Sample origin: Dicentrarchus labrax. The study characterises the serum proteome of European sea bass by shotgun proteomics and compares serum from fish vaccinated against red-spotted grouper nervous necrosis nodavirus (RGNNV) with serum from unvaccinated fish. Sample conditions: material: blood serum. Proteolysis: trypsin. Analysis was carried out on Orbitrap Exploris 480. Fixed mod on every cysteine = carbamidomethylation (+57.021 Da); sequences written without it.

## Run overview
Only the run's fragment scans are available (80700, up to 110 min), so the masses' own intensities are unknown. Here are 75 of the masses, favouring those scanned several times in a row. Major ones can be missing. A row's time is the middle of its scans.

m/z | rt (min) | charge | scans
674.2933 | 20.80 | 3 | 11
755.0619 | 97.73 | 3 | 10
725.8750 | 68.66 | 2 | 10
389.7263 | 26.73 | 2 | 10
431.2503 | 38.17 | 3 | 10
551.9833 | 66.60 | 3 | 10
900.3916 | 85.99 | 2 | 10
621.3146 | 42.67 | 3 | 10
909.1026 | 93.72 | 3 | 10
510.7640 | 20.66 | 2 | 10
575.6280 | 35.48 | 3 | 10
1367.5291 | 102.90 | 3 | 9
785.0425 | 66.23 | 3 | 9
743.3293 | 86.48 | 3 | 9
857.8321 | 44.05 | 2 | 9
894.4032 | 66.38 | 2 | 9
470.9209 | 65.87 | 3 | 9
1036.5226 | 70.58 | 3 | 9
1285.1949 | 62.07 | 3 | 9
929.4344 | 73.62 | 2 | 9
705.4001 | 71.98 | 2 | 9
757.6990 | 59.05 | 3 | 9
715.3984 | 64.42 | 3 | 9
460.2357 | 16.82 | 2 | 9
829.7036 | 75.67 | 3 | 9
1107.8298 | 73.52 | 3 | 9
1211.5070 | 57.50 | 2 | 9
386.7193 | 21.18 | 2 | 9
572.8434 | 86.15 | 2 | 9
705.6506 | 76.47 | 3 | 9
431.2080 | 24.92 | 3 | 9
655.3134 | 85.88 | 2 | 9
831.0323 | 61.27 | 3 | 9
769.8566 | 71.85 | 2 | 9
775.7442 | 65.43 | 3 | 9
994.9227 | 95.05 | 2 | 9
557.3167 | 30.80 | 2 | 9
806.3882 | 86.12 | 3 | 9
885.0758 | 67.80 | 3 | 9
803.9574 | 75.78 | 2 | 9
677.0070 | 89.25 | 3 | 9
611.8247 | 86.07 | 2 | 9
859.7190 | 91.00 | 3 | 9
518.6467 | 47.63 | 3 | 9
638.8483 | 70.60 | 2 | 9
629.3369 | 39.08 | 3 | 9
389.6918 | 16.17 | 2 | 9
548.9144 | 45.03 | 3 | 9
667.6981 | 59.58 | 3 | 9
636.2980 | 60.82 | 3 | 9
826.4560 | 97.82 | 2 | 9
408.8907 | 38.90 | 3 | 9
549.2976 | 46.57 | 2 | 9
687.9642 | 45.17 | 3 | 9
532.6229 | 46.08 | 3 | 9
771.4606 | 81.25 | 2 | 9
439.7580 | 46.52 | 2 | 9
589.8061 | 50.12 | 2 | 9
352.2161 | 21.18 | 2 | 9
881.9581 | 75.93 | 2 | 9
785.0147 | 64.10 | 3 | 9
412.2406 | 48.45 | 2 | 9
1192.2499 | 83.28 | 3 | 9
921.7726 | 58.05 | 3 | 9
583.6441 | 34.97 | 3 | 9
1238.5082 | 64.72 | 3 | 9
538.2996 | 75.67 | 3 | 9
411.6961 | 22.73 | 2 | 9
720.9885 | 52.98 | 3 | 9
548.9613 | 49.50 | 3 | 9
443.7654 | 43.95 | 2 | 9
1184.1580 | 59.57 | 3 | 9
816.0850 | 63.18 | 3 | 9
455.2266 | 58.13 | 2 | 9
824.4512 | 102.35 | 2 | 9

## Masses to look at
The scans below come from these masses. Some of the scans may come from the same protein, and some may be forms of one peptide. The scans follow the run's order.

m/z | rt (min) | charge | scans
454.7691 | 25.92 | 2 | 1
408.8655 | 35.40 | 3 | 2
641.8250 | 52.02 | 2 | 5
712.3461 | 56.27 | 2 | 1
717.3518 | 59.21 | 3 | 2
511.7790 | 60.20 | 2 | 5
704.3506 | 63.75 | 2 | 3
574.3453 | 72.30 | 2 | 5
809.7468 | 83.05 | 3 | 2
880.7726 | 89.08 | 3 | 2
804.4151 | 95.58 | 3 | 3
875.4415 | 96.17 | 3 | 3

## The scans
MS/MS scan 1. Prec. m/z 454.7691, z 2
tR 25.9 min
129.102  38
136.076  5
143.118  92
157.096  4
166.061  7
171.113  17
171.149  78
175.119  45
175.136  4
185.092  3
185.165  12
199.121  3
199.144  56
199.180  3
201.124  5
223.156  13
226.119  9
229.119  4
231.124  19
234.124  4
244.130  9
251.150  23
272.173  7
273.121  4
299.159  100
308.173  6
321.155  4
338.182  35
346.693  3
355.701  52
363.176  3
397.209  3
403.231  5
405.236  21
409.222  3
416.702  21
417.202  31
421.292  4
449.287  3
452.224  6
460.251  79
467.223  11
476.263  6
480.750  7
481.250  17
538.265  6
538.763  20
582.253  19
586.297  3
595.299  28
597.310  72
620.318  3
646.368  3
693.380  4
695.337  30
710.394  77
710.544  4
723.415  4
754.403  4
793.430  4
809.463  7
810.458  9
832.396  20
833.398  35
Assigned peaks: 175.119 [y1 +R]; 403.231 [y3 +LD]; 460.251 [y4 +G]; 597.310 [y5 +H]; 299.159 [y5 2+]; 710.394 [y6 +L]; 355.701 [y6 2+]; 809.463 [y7 +V]; 405.236 [y7 2+]; 199.144 [b2 +VV]; 449.287 [b4 +LH]; 273.121 [y2-NH3]; 346.693 [y6-H2O 2+]; 171.149 [a2]; 421.292 [a4]; 201.124 [int(LD-CO)]; 223.156 [int(LH-CO)]; 229.119 [int(LD)]; 251.150 [int(LH)]; 308.173 [int(LHG)]
Best candidate: VVLHGLDR, 99%
Probable co-eluting peptide: AVIDKHIDEYR (3+, m/z 453.57): 171.113 [b2]; 338.182 [y2]; 467.223 [y3]; 582.253 [y4]; 695.337 [y5]; 832.396 [y6]

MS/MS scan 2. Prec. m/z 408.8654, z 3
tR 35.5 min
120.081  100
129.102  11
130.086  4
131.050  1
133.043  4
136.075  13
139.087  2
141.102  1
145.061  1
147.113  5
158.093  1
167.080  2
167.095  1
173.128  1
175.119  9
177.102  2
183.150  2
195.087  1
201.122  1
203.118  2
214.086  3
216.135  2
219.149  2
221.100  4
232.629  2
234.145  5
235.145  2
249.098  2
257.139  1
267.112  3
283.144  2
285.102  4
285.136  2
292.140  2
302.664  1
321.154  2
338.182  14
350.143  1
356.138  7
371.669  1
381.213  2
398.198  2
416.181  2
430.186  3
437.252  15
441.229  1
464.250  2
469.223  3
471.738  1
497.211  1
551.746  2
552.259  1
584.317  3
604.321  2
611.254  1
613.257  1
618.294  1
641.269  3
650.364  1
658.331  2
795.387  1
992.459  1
Assigned peaks: no ion series assigned
Best candidate: not identified

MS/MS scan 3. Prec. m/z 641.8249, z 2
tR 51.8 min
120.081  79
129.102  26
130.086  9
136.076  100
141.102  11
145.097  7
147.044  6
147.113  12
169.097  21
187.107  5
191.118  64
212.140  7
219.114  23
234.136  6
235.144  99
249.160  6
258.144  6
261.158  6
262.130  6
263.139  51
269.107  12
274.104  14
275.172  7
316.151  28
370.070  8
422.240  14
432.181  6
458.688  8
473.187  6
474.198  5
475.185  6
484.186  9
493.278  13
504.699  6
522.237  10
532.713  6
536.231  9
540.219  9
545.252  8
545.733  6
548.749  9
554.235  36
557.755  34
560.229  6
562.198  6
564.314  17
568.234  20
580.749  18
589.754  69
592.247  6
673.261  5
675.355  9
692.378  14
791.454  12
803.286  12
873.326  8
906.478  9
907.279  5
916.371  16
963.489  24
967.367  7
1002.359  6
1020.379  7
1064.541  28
Assigned peaks: 147.113 [y1 +K]; 275.172 [y2 +Q]; 422.240 [y3 +F]; 493.278 [y4 +A]; 564.314 [y5 +A]; 692.378 [y6 +Q]; 791.454 [y7 +V]; 906.478 [y8 +D]; 963.489 [y9 +G]; 1064.541 [y10 +T]; 219.114 [b2 +AF]; 129.102 [y1-H2O]; 130.086 [y1-NH3]; 258.144 [y2-NH3]; 675.355 [y6-NH3]; 474.198 [b5-H2O]; 191.118 [a2]; 274.104 [int(TGD)]; 120.081 [Imm-F]
Best candidate: AFTGDVQAAFQK, 99%

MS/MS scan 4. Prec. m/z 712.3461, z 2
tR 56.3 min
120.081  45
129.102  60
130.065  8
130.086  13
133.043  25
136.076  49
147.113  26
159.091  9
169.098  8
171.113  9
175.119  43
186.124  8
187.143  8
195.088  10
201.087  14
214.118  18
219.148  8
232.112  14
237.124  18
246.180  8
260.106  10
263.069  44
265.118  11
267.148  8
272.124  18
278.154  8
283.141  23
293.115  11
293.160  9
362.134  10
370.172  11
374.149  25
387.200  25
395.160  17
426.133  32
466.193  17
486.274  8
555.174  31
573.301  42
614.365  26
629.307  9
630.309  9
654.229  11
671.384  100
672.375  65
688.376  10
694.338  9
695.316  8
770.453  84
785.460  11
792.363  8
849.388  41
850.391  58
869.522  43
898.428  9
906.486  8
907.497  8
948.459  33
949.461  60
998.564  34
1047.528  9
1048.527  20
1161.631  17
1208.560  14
Assigned peaks: 175.119 [y1 +R]; 614.365 [y6]; 671.384 [y7 +G]; 770.453 [y8 +V]; 869.522 [y9 +V]; 998.564 [y10 +E]; 1161.631 [y11 +Y]; 263.069 [b2 +M[Oxidation]D]; 426.133 [b3 +Y]; 555.174 [b4 +E]; 362.134 [b3-CH4SO]; 136.076 [Imm-Y]
Best candidate: M[Oxidation]DYEVVGPAALSR, 99%
Probable co-eluting peptide: VNCVVGYSGFYR (2+, m/z 710.84): 214.118 [b2]; 374.149 [b3]; 629.307 [b6]; 792.363 [y6]; 849.388 [y7]; 948.459 [y8]; 1047.528 [y9]

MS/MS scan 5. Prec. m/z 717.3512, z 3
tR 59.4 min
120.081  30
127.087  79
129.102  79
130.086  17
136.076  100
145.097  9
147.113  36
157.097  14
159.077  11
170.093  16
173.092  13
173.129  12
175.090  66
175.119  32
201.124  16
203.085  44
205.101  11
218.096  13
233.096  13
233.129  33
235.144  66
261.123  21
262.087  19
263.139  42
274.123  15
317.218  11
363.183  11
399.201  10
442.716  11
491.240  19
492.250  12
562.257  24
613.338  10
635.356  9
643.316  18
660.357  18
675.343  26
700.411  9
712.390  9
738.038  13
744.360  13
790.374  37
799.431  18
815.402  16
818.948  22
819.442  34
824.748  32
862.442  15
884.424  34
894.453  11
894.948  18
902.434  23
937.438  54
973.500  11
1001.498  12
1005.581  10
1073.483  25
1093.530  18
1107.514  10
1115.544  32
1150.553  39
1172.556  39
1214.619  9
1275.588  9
Assigned peaks: 147.113 [y1 +K]; 363.183 [y3 +SE]; 613.338 [y5 +LH]; 712.390 [y6 +V]; 799.431 [y7 +S]; 894.453 [b16 2+]; 129.102 [y1-H2O]; 130.086 [y1-NH3]; 173.092 [y3-H2O 2+]; 218.096 [a2]; 136.076 [Imm-Y]; 894.948 [b16 2+ isotope]
Best candidate: NMDDIKGTYAELSVLHSEK, 90%

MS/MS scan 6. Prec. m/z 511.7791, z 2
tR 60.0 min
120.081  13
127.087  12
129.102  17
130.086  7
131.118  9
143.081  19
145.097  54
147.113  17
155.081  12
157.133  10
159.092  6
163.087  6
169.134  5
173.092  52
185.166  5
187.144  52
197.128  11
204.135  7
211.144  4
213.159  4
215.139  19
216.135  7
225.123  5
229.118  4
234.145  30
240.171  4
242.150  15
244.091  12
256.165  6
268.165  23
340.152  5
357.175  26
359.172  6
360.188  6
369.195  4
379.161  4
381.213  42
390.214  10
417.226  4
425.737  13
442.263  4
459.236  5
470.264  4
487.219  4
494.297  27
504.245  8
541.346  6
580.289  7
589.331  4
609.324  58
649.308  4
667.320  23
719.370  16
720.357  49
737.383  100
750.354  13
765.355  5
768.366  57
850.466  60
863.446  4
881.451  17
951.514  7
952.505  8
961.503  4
Assigned peaks: 147.113 [y1 +K]; 234.145 [y2 +S]; 381.213 [y3 +F]; 494.297 [y4 +I]; 609.324 [y5 +D]; 737.383 [y6 +Q]; 369.195 [y6 2+]; 850.466 [y7 +I]; 425.737 [y7 2+]; 951.514 [y8 +T]; 173.092 [b2 +AT]; 129.102 [y1-H2O]; 130.086 [y1-NH3]; 216.135 [y2-H2O]; 719.370 [y6-H2O]; 720.357 [y6-NH3]; 360.188 [y6-H2O 2+]; 417.226 [y7-NH3 2+]; 155.081 [b2-H2O]; 268.165 [b3-H2O]; 145.097 [a2]; 187.144 [int(TI-CO)]; 197.128 [int(TI-H2O)]; 215.139 [int(TI)]; 229.118 [int(DI)]; 242.150 [int(IQ)]; 244.091 [int(QD)]; 357.175 [int(IQD)]; 470.264 [int(IQDI)]; 504.245 [int(QDIF)]; 120.081 [Imm-F]
Best candidate: ATIQDIFSK, 99%

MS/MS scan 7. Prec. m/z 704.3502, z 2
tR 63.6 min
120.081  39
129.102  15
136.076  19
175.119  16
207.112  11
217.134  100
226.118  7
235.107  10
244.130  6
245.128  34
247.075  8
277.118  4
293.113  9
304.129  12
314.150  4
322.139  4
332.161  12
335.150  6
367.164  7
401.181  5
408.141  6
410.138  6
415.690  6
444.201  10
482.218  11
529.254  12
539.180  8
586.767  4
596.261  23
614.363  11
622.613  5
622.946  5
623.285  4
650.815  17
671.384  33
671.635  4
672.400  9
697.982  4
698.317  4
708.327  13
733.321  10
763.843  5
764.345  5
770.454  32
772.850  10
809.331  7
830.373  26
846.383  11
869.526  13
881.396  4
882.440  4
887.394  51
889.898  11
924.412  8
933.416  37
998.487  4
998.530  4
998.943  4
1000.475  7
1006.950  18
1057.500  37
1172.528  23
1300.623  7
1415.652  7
Against scan 4, the neutral mass is about 15.99 Da lighter. Recurring here: scan 4's y1, y6, y7, y8 and y9. Shifted by that mass: that scan's b2 to 247.075, b3 to 410.138, b4 to 539.180.
Assigned peaks: 175.119 [y1 +R]; 614.363 [y6]; 671.384 [y7 +G]; 770.454 [y8 +V]; 869.526 [y9 +V]; 247.075 [b2 +MD]; 410.138 [b3 +Y]; 539.180 [b4 +E]; 226.118 [int(GPA)]; 408.141 [int(DYE)]; 136.076 [Imm-Y]
Best candidate: MDYEVVGPAALSR, 99%

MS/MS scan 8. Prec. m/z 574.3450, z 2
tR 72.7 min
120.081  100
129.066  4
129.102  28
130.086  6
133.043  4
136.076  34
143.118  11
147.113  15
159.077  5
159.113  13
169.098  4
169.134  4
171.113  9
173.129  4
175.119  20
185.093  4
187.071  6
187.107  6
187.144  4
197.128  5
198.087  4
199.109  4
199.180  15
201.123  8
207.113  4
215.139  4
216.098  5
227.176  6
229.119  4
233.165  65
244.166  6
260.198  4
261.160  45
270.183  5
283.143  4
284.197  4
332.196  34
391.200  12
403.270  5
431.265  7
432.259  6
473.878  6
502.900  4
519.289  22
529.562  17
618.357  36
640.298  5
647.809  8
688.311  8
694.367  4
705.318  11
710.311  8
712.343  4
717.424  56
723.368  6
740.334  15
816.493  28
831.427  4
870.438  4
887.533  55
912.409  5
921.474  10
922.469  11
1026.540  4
Assigned peaks: 175.119 [y1 +R]; 432.259 [y4 +SLG]; 519.289 [y5 +S]; 618.357 [y6 +V]; 717.424 [y7 +V]; 816.493 [y8 +V]; 887.533 [y9 +A]; 261.160 [b2 +FL]; 332.196 [b3 +A]; 431.265 [b4 +V]; 233.165 [a2]; 403.270 [a4]; 143.118 [int(AV-CO)]; 159.113 [int(VS-CO)]; 169.098 [int(VS-H2O)]; 171.113 [int(AV)]; 173.129 [int(SL-CO)]; 187.107 [int(VS)]; 201.123 [int(SL)]; 270.183 [int(AVV)]; 284.197 [int(LAV)]; 120.081 [Imm-F]
Best candidate: FLAVVVSSLGR, 99%

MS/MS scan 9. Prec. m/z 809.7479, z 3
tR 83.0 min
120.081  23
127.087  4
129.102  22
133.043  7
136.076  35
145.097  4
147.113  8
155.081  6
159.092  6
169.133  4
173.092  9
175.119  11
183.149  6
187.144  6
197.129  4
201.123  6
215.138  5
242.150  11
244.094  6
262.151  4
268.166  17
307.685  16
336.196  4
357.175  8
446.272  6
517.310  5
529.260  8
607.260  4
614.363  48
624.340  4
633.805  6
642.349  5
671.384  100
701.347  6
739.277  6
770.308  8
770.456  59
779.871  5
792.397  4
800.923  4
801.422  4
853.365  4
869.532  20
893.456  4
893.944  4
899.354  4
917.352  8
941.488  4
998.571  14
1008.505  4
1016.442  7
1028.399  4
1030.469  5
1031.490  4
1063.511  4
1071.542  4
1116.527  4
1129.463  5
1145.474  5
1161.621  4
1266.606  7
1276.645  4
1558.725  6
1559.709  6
Against scan 4, this peptide measures about 1003.54 Da heavier. Shared peaks include scan 4's y1, y6, y7, y8, y9, y10 and y11. Shifted by that mass: that scan's b2 to 1266.606 (b11 here), b4 to 1558.725 (b13 here).
Assigned peaks: 175.119 [y1 +R]; 262.151 [y2 +S]; 446.272 [y4 +AL]; 517.310 [y5 +A]; 614.363 [y6 +P]; 307.685 [y6 2+]; 671.384 [y7 +G]; 336.196 [y7 2+]; 770.456 [y8 +V]; 869.532 [y9 +V]; 998.571 [y10 +E]; 1161.621 [y11 +Y]; 1276.645 [y12 +D]; 893.456 [y16 2+]; 1071.542 [y19 2+ +QDI]; 173.092 [b2 +AT]; 529.260 [b5 +IQD]; 642.349 [b6 +I]; 1266.606 [b11]; 633.805 [b11 2+]; 1558.725 [b13 +YE]; 779.871 [b13 2+]; 941.488 [y17-NH3 2+]; 155.081 [b2-H2O]; 268.166 [b3-H2O]; 624.340 [b6-H2O]; 145.097 [a2]; 187.144 [int(TI-CO)]; 197.129 [int(TI-H2O)]; 201.123 [int(LS)]; 215.138 [int(TI)]; 242.150 [int(IQ)]; 244.094 [int(QD)]; 357.175 [int(IQD)]; 120.081 [Imm-F]; 136.076 [Imm-Y]
Best candidate: ATIQDIFSKM[Oxidation]DYEVVGPAALSR, 99%

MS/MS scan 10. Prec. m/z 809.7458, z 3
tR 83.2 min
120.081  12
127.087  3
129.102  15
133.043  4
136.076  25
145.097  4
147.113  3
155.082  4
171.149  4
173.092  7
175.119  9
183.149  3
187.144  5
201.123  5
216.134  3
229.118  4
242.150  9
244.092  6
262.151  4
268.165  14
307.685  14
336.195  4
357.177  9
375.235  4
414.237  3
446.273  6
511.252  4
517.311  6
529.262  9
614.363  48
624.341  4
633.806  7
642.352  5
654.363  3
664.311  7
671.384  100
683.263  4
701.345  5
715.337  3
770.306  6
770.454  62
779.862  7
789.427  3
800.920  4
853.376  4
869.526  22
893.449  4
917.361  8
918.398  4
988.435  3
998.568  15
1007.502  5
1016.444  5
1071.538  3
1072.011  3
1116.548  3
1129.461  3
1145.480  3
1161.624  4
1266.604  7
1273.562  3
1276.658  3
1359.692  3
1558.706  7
Same precursor as scan 9 and at about the same time. The peaks in common include that scan's y7 2+, y8, y9, y10, y11, y12, y16 2+ and y19 2+.
Assigned peaks: 175.119 [y1 +R]; 262.151 [y2 +S]; 375.235 [y3 +L]; 446.273 [y4 +A]; 517.311 [y5 +A]; 614.363 [y6 +P]; 307.685 [y6 2+]; 671.384 [y7 +G]; 336.195 [y7 2+]; 770.454 [y8 +V]; 869.526 [y9 +V]; 998.568 [y10 +E]; 1161.624 [y11 +Y]; 1276.658 [y12 +D]; 893.449 [y16 2+]; 1007.502 [y18 2+ +DI]; 1071.538 [y19 2+ +Q]; 173.092 [b2 +AT]; 414.237 [b4 +IQ]; 529.262 [b5 +D]; 642.352 [b6 +I]; 1266.604 [b11]; 633.806 [b11 2+]; 715.337 [b12 2+ +Y]; 1558.706 [b13 +E]; 779.862 [b13 2+]; 654.363 [y7-NH3]; 1359.692 [y13-CH4SO]; 155.082 [b2-H2O]; 268.165 [b3-H2O]; 511.252 [b5-H2O]; 624.341 [b6-H2O]; 145.097 [a2]; 201.123 [int(LS)]; 216.134 [int(SK)]; 229.118 [int(DI)]; 242.150 [int(IQ)]; 244.092 [int(QD)]; 357.177 [int(IQD)]; 120.081 [Imm-F]; 136.076 [Imm-Y]
Best candidate: ATIQDIFSKM[Oxidation]DYEVVGPAALSR, 99%

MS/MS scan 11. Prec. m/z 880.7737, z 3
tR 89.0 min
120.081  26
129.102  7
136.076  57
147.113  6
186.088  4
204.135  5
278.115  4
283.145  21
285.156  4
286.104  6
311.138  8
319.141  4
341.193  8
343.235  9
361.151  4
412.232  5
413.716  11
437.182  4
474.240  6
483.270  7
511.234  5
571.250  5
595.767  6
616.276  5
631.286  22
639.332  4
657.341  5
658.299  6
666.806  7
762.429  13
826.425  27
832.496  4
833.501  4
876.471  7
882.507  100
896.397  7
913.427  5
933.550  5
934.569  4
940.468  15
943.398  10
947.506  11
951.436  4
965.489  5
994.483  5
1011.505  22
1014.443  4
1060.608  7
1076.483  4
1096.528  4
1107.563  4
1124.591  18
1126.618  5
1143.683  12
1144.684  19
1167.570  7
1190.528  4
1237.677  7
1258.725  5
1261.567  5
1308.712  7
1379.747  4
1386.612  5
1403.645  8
Assigned peaks: 147.113 [y1 +K]; 204.135 [y2 +G]; 341.193 [y3 +H]; 412.232 [y4 +A]; 483.270 [y5 +A]; 826.425 [y8 +PM[Oxidation]V]; 413.716 [y8 2+]; 940.468 [y9 +N]; 1011.505 [y10 +A]; 1124.591 [y11 +I]; 1237.677 [y12 +I]; 1308.712 [y13 +A]; 1379.747 [y14 +A]; 311.138 [b2 +YF]; 913.427 [b8]; 1076.483 [b9 +Y]; 1190.528 [b10 +N]; 1261.567 [b11 +A]; 1403.645 [b13 +AA]; 129.102 [y1-H2O]; 762.429 [y8-CH4SO]; 876.471 [y9-CH4SO]; 947.506 [y10-CH4SO]; 994.483 [y10-NH3]; 1107.563 [y11-NH3]; 896.397 [b8-NH3]; 1386.612 [b13-NH3]; 283.145 [a2]; 186.088 [int(NA)]; 278.115 [int(YN)]; 285.156 [int(GNL)]; 319.141 [int(FGN)]; 120.081 [Imm-F]; 136.076 [Imm-Y]
Best candidate: YFGNFGNLYNAAAIIANPM[Oxidation]VAAHGK, 99%

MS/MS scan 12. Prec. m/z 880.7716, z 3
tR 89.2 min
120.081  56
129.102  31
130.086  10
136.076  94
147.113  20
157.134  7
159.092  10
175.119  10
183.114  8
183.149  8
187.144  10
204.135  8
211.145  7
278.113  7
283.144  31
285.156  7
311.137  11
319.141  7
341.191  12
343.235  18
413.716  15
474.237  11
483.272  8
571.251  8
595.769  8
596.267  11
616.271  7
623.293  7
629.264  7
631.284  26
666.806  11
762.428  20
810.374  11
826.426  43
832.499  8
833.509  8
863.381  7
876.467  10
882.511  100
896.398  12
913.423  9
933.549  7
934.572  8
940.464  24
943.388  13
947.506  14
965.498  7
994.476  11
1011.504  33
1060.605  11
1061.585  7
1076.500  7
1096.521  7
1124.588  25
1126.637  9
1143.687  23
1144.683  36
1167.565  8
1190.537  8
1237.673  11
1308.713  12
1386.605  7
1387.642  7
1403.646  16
Same precursor as scan 11 and at about the same time. Recurring here: that scan's y5, y8, y8 2+, y9, y10, y11, y12 and y13.
Assigned peaks: 147.113 [y1 +K]; 204.135 [y2 +G]; 341.191 [y3 +H]; 483.272 [y5 +AA]; 826.426 [y8 +PM[Oxidation]V]; 413.716 [y8 2+]; 940.464 [y9 +N]; 1011.504 [y10 +A]; 1124.588 [y11 +I]; 1237.673 [y12 +I]; 1308.713 [y13 +A]; 311.137 [b2 +YF]; 629.264 [b5 +GNF]; 913.423 [b8 +GNL]; 1076.500 [b9 +Y]; 1190.537 [b10 +N]; 1403.646 [b13 +AAA]; 129.102 [y1-H2O]; 130.086 [y1-NH3]; 762.428 [y8-CH4SO]; 876.467 [y9-CH4SO]; 947.506 [y10-CH4SO]; 994.476 [y10-NH3]; 896.398 [b8-NH3]; 1386.605 [b13-NH3]; 283.144 [a2]; 278.113 [int(YN)]; 285.156 [int(GNL)]; 319.141 [int(FGN)]; 623.293 [int(PM[Oxidation]VAAH)]; 120.081 [Imm-F]; 136.076 [Imm-Y]
Best candidate: YFGNFGNLYNAAAIIANPM[Oxidation]VAAHGK, 99%

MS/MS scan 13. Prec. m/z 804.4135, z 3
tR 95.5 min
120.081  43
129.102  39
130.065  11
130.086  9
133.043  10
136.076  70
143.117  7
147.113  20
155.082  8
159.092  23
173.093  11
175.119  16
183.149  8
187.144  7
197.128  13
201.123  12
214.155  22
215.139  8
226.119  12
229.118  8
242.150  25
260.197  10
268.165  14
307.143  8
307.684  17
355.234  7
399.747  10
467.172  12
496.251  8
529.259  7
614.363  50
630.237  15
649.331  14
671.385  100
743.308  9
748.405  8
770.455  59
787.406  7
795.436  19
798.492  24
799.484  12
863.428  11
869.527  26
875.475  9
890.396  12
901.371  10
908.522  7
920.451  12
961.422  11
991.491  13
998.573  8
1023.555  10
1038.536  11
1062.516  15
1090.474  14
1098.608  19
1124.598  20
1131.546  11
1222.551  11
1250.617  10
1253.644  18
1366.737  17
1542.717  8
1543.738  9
Compared with scan 10, this peptide measures about 16.00 Da lighter. Recurring here: scan 10's b5, y1, y6, y6 2+, y7, y8, y9 and y10. Shifted by that mass: scan 10's b11 to 1250.617, b13 to 1542.717.
Assigned peaks: 175.119 [y1 +R]; 614.363 [y6]; 307.684 [y6 2+]; 671.385 [y7 +G]; 770.455 [y8 +V]; 869.527 [y9 +V]; 998.573 [y10 +E]; 173.093 [b2 +AT]; 529.259 [b5 +IQD]; 1250.617 [b11]; 1542.717 [b13 +YE]; 155.082 [b2-H2O]; 268.165 [b3-H2O]; 187.144 [int(TI-CO)]; 197.128 [int(TI-H2O)]; 201.123 [int(LS)]; 215.139 [int(TI)]; 226.119 [int(GPA)]; 229.118 [int(DI)]; 120.081 [Imm-F]; 136.076 [Imm-Y]
Best candidate: ATIQDIFSKMDYEVVGPAALSR, 90%
Probable co-eluting peptide: QLLETDSGMFLILK (2+, m/z 804.44): 147.113 [y1]; 242.150 [b2]; 260.197 [y2]; 355.234 [b3]; 1023.555 [y9]; 1124.598 [y10]; 1253.644 [y11]; 1366.737 [y12]

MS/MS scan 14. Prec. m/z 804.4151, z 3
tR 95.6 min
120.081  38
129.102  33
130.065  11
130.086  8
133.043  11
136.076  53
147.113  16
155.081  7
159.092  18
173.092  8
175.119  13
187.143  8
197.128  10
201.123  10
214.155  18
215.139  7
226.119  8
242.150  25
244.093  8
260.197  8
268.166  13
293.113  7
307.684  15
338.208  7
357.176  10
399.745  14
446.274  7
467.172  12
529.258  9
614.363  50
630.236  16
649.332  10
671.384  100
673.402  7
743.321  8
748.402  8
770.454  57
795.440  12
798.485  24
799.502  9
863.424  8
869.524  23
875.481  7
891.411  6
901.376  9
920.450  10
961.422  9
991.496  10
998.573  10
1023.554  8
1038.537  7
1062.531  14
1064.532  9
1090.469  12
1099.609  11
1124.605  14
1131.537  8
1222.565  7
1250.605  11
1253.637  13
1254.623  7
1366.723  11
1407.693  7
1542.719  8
Same precursor as scan 13 and at about the same time. The peaks in common include scan 13's b13, y1, y6, y6 2+, y7, y8, y9 and y10.
Assigned peaks: 175.119 [y1 +R]; 446.274 [y4 +ALS]; 614.363 [y6 +PA]; 307.684 [y6 2+]; 671.384 [y7 +G]; 770.454 [y8 +V]; 869.524 [y9 +V]; 998.573 [y10 +E]; 1407.693 [y13 +MDY]; 173.092 [b2 +AT]; 529.258 [b5 +IQD]; 1250.605 [b11]; 1542.719 [b13 +YE]; 155.081 [b2-H2O]; 268.166 [b3-H2O]; 187.143 [int(TI-CO)]; 197.128 [int(TI-H2O)]; 201.123 [int(LS)]; 214.155 [int(IQ-CO)]; 215.139 [int(TI)]; 226.119 [int(GPA)]; 242.150 [int(IQ)]; 244.093 [int(QD)]; 293.113 [int(YE)]; 357.176 [int(IQD)]; 120.081 [Imm-F]; 136.076 [Imm-Y]
Best candidate: ATIQDIFSKMDYEVVGPAALSR, 99%

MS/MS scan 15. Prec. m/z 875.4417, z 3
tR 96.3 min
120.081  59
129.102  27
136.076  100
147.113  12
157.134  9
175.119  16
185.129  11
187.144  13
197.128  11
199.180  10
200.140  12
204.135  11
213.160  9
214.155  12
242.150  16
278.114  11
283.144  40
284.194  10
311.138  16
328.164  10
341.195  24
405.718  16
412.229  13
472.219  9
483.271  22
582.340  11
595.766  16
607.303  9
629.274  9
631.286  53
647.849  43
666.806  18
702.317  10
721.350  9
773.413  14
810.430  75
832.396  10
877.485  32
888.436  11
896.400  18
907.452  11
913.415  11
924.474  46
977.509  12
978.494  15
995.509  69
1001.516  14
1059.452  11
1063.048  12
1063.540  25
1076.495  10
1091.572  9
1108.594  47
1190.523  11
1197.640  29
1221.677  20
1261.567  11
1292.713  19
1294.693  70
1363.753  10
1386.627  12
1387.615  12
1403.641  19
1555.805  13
Against scan 12, the neutral mass is about 15.99 Da lighter. Shared peaks include that scan's b8, b9, b10, b13, y1, y2, y3 and y5. Moved by the same mass, divided by the ion's charge: that scan's y8 to 810.430, y8 2+ to 405.718, y9 to 924.474, y10 to 995.509, y11 to 1108.594.
Assigned peaks: 147.113 [y1 +K]; 204.135 [y2 +G]; 341.195 [y3 +H]; 412.229 [y4 +A]; 483.271 [y5 +A]; 582.340 [y6 +V]; 810.430 [y8 +PM]; 405.718 [y8 2+]; 924.474 [y9 +N]; 995.509 [y10 +A]; 1108.594 [y11 +I]; 1221.677 [y12 +I]; 1292.713 [y13 +A]; 1363.753 [y14 +A]; 311.138 [b2 +YF]; 629.274 [b5 +GNF]; 913.415 [b8 +GNL]; 1076.495 [b9 +Y]; 1190.523 [b10 +N]; 1261.567 [b11 +A]; 1403.641 [b13 +AA]; 129.102 [y1-H2O]; 907.452 [y9-NH3]; 978.494 [y10-NH3]; 1091.572 [y11-NH3]; 1063.540 [y21-NH3 2+]; 896.400 [b8-NH3]; 1059.452 [b9-NH3]; 1386.627 [b13-NH3]; 283.144 [a2]; 157.134 [int(AI-CO)]; 185.129 [int(AI)]; 242.150 [int(VAA)]; 278.114 [int(YN)]; 328.164 [int(NAAA)]; 607.303 [int(PMVAAH)]; 120.081 [Imm-F]; 136.076 [Imm-Y]
Best candidate: YFGNFGNLYNAAAIIANPMVAAHGK, 99%

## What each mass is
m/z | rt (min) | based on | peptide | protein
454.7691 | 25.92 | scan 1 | VVLHGLDR | Hemoglobin, beta embryonic 1.3 (A0A1L6V015) (or a close relative)
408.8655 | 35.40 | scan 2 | unlabelled | -
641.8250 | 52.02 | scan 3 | AFTGDVQAAFQK | Hemoglobin, beta embryonic 1.3 (A0A1L6V015) (or a close relative)
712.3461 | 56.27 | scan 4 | M[Oxidation]DYEVVGPAALSR | Hemoglobin, beta embryonic 1.3 (A0A1L6V015) (or a close relative)
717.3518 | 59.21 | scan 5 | NMDDIKGTYAELSVLHSEK | Hemoglobin, beta embryonic 1.3 (A0A1L6V015) (or a close relative)
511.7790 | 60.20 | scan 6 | ATIQDIFSK | Hemoglobin, beta embryonic 1.3 (A0A1L6V015) (or a close relative)
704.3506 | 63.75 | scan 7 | MDYEVVGPAALSR | Hemoglobin, beta embryonic 1.3 (A0A1L6V015) (or a close relative)
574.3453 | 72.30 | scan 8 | FLAVVVSSLGR | Hemoglobin, beta embryonic 1.3 (A0A1L6V015) (or a close relative)
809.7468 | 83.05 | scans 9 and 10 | ATIQDIFSKM[Oxidation]DYEVVGPAALSR | Hemoglobin, beta embryonic 1.3 (A0A1L6V015) (or a close relative)
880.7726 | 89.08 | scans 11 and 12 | YFGNFGNLYNAAAIIANPM[Oxidation]VAAHGK | Hemoglobin, beta embryonic 1.3 (A0A1L6V015) (or a close relative)
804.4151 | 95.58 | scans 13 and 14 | ATIQDIFSKMDYEVVGPAALSR | Hemoglobin, beta embryonic 1.3 (A0A1L6V015) (or a close relative)
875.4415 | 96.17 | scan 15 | YFGNFGNLYNAAAIIANPMVAAHGK | Hemoglobin, beta embryonic 1.3 (A0A1L6V015) (or a close relative)

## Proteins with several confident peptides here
- Scans 1, 3, 4, 5, 6, 7, 8, 9, 10, 11, 12, 13, 14 and 15: 8 peptides of Hemoglobin, beta embryonic 1.3 (LOC127357134, A0A1L6V015). These scans cover residues 10-31, 42-74, 78-96 and 122-144 of its 147 residues.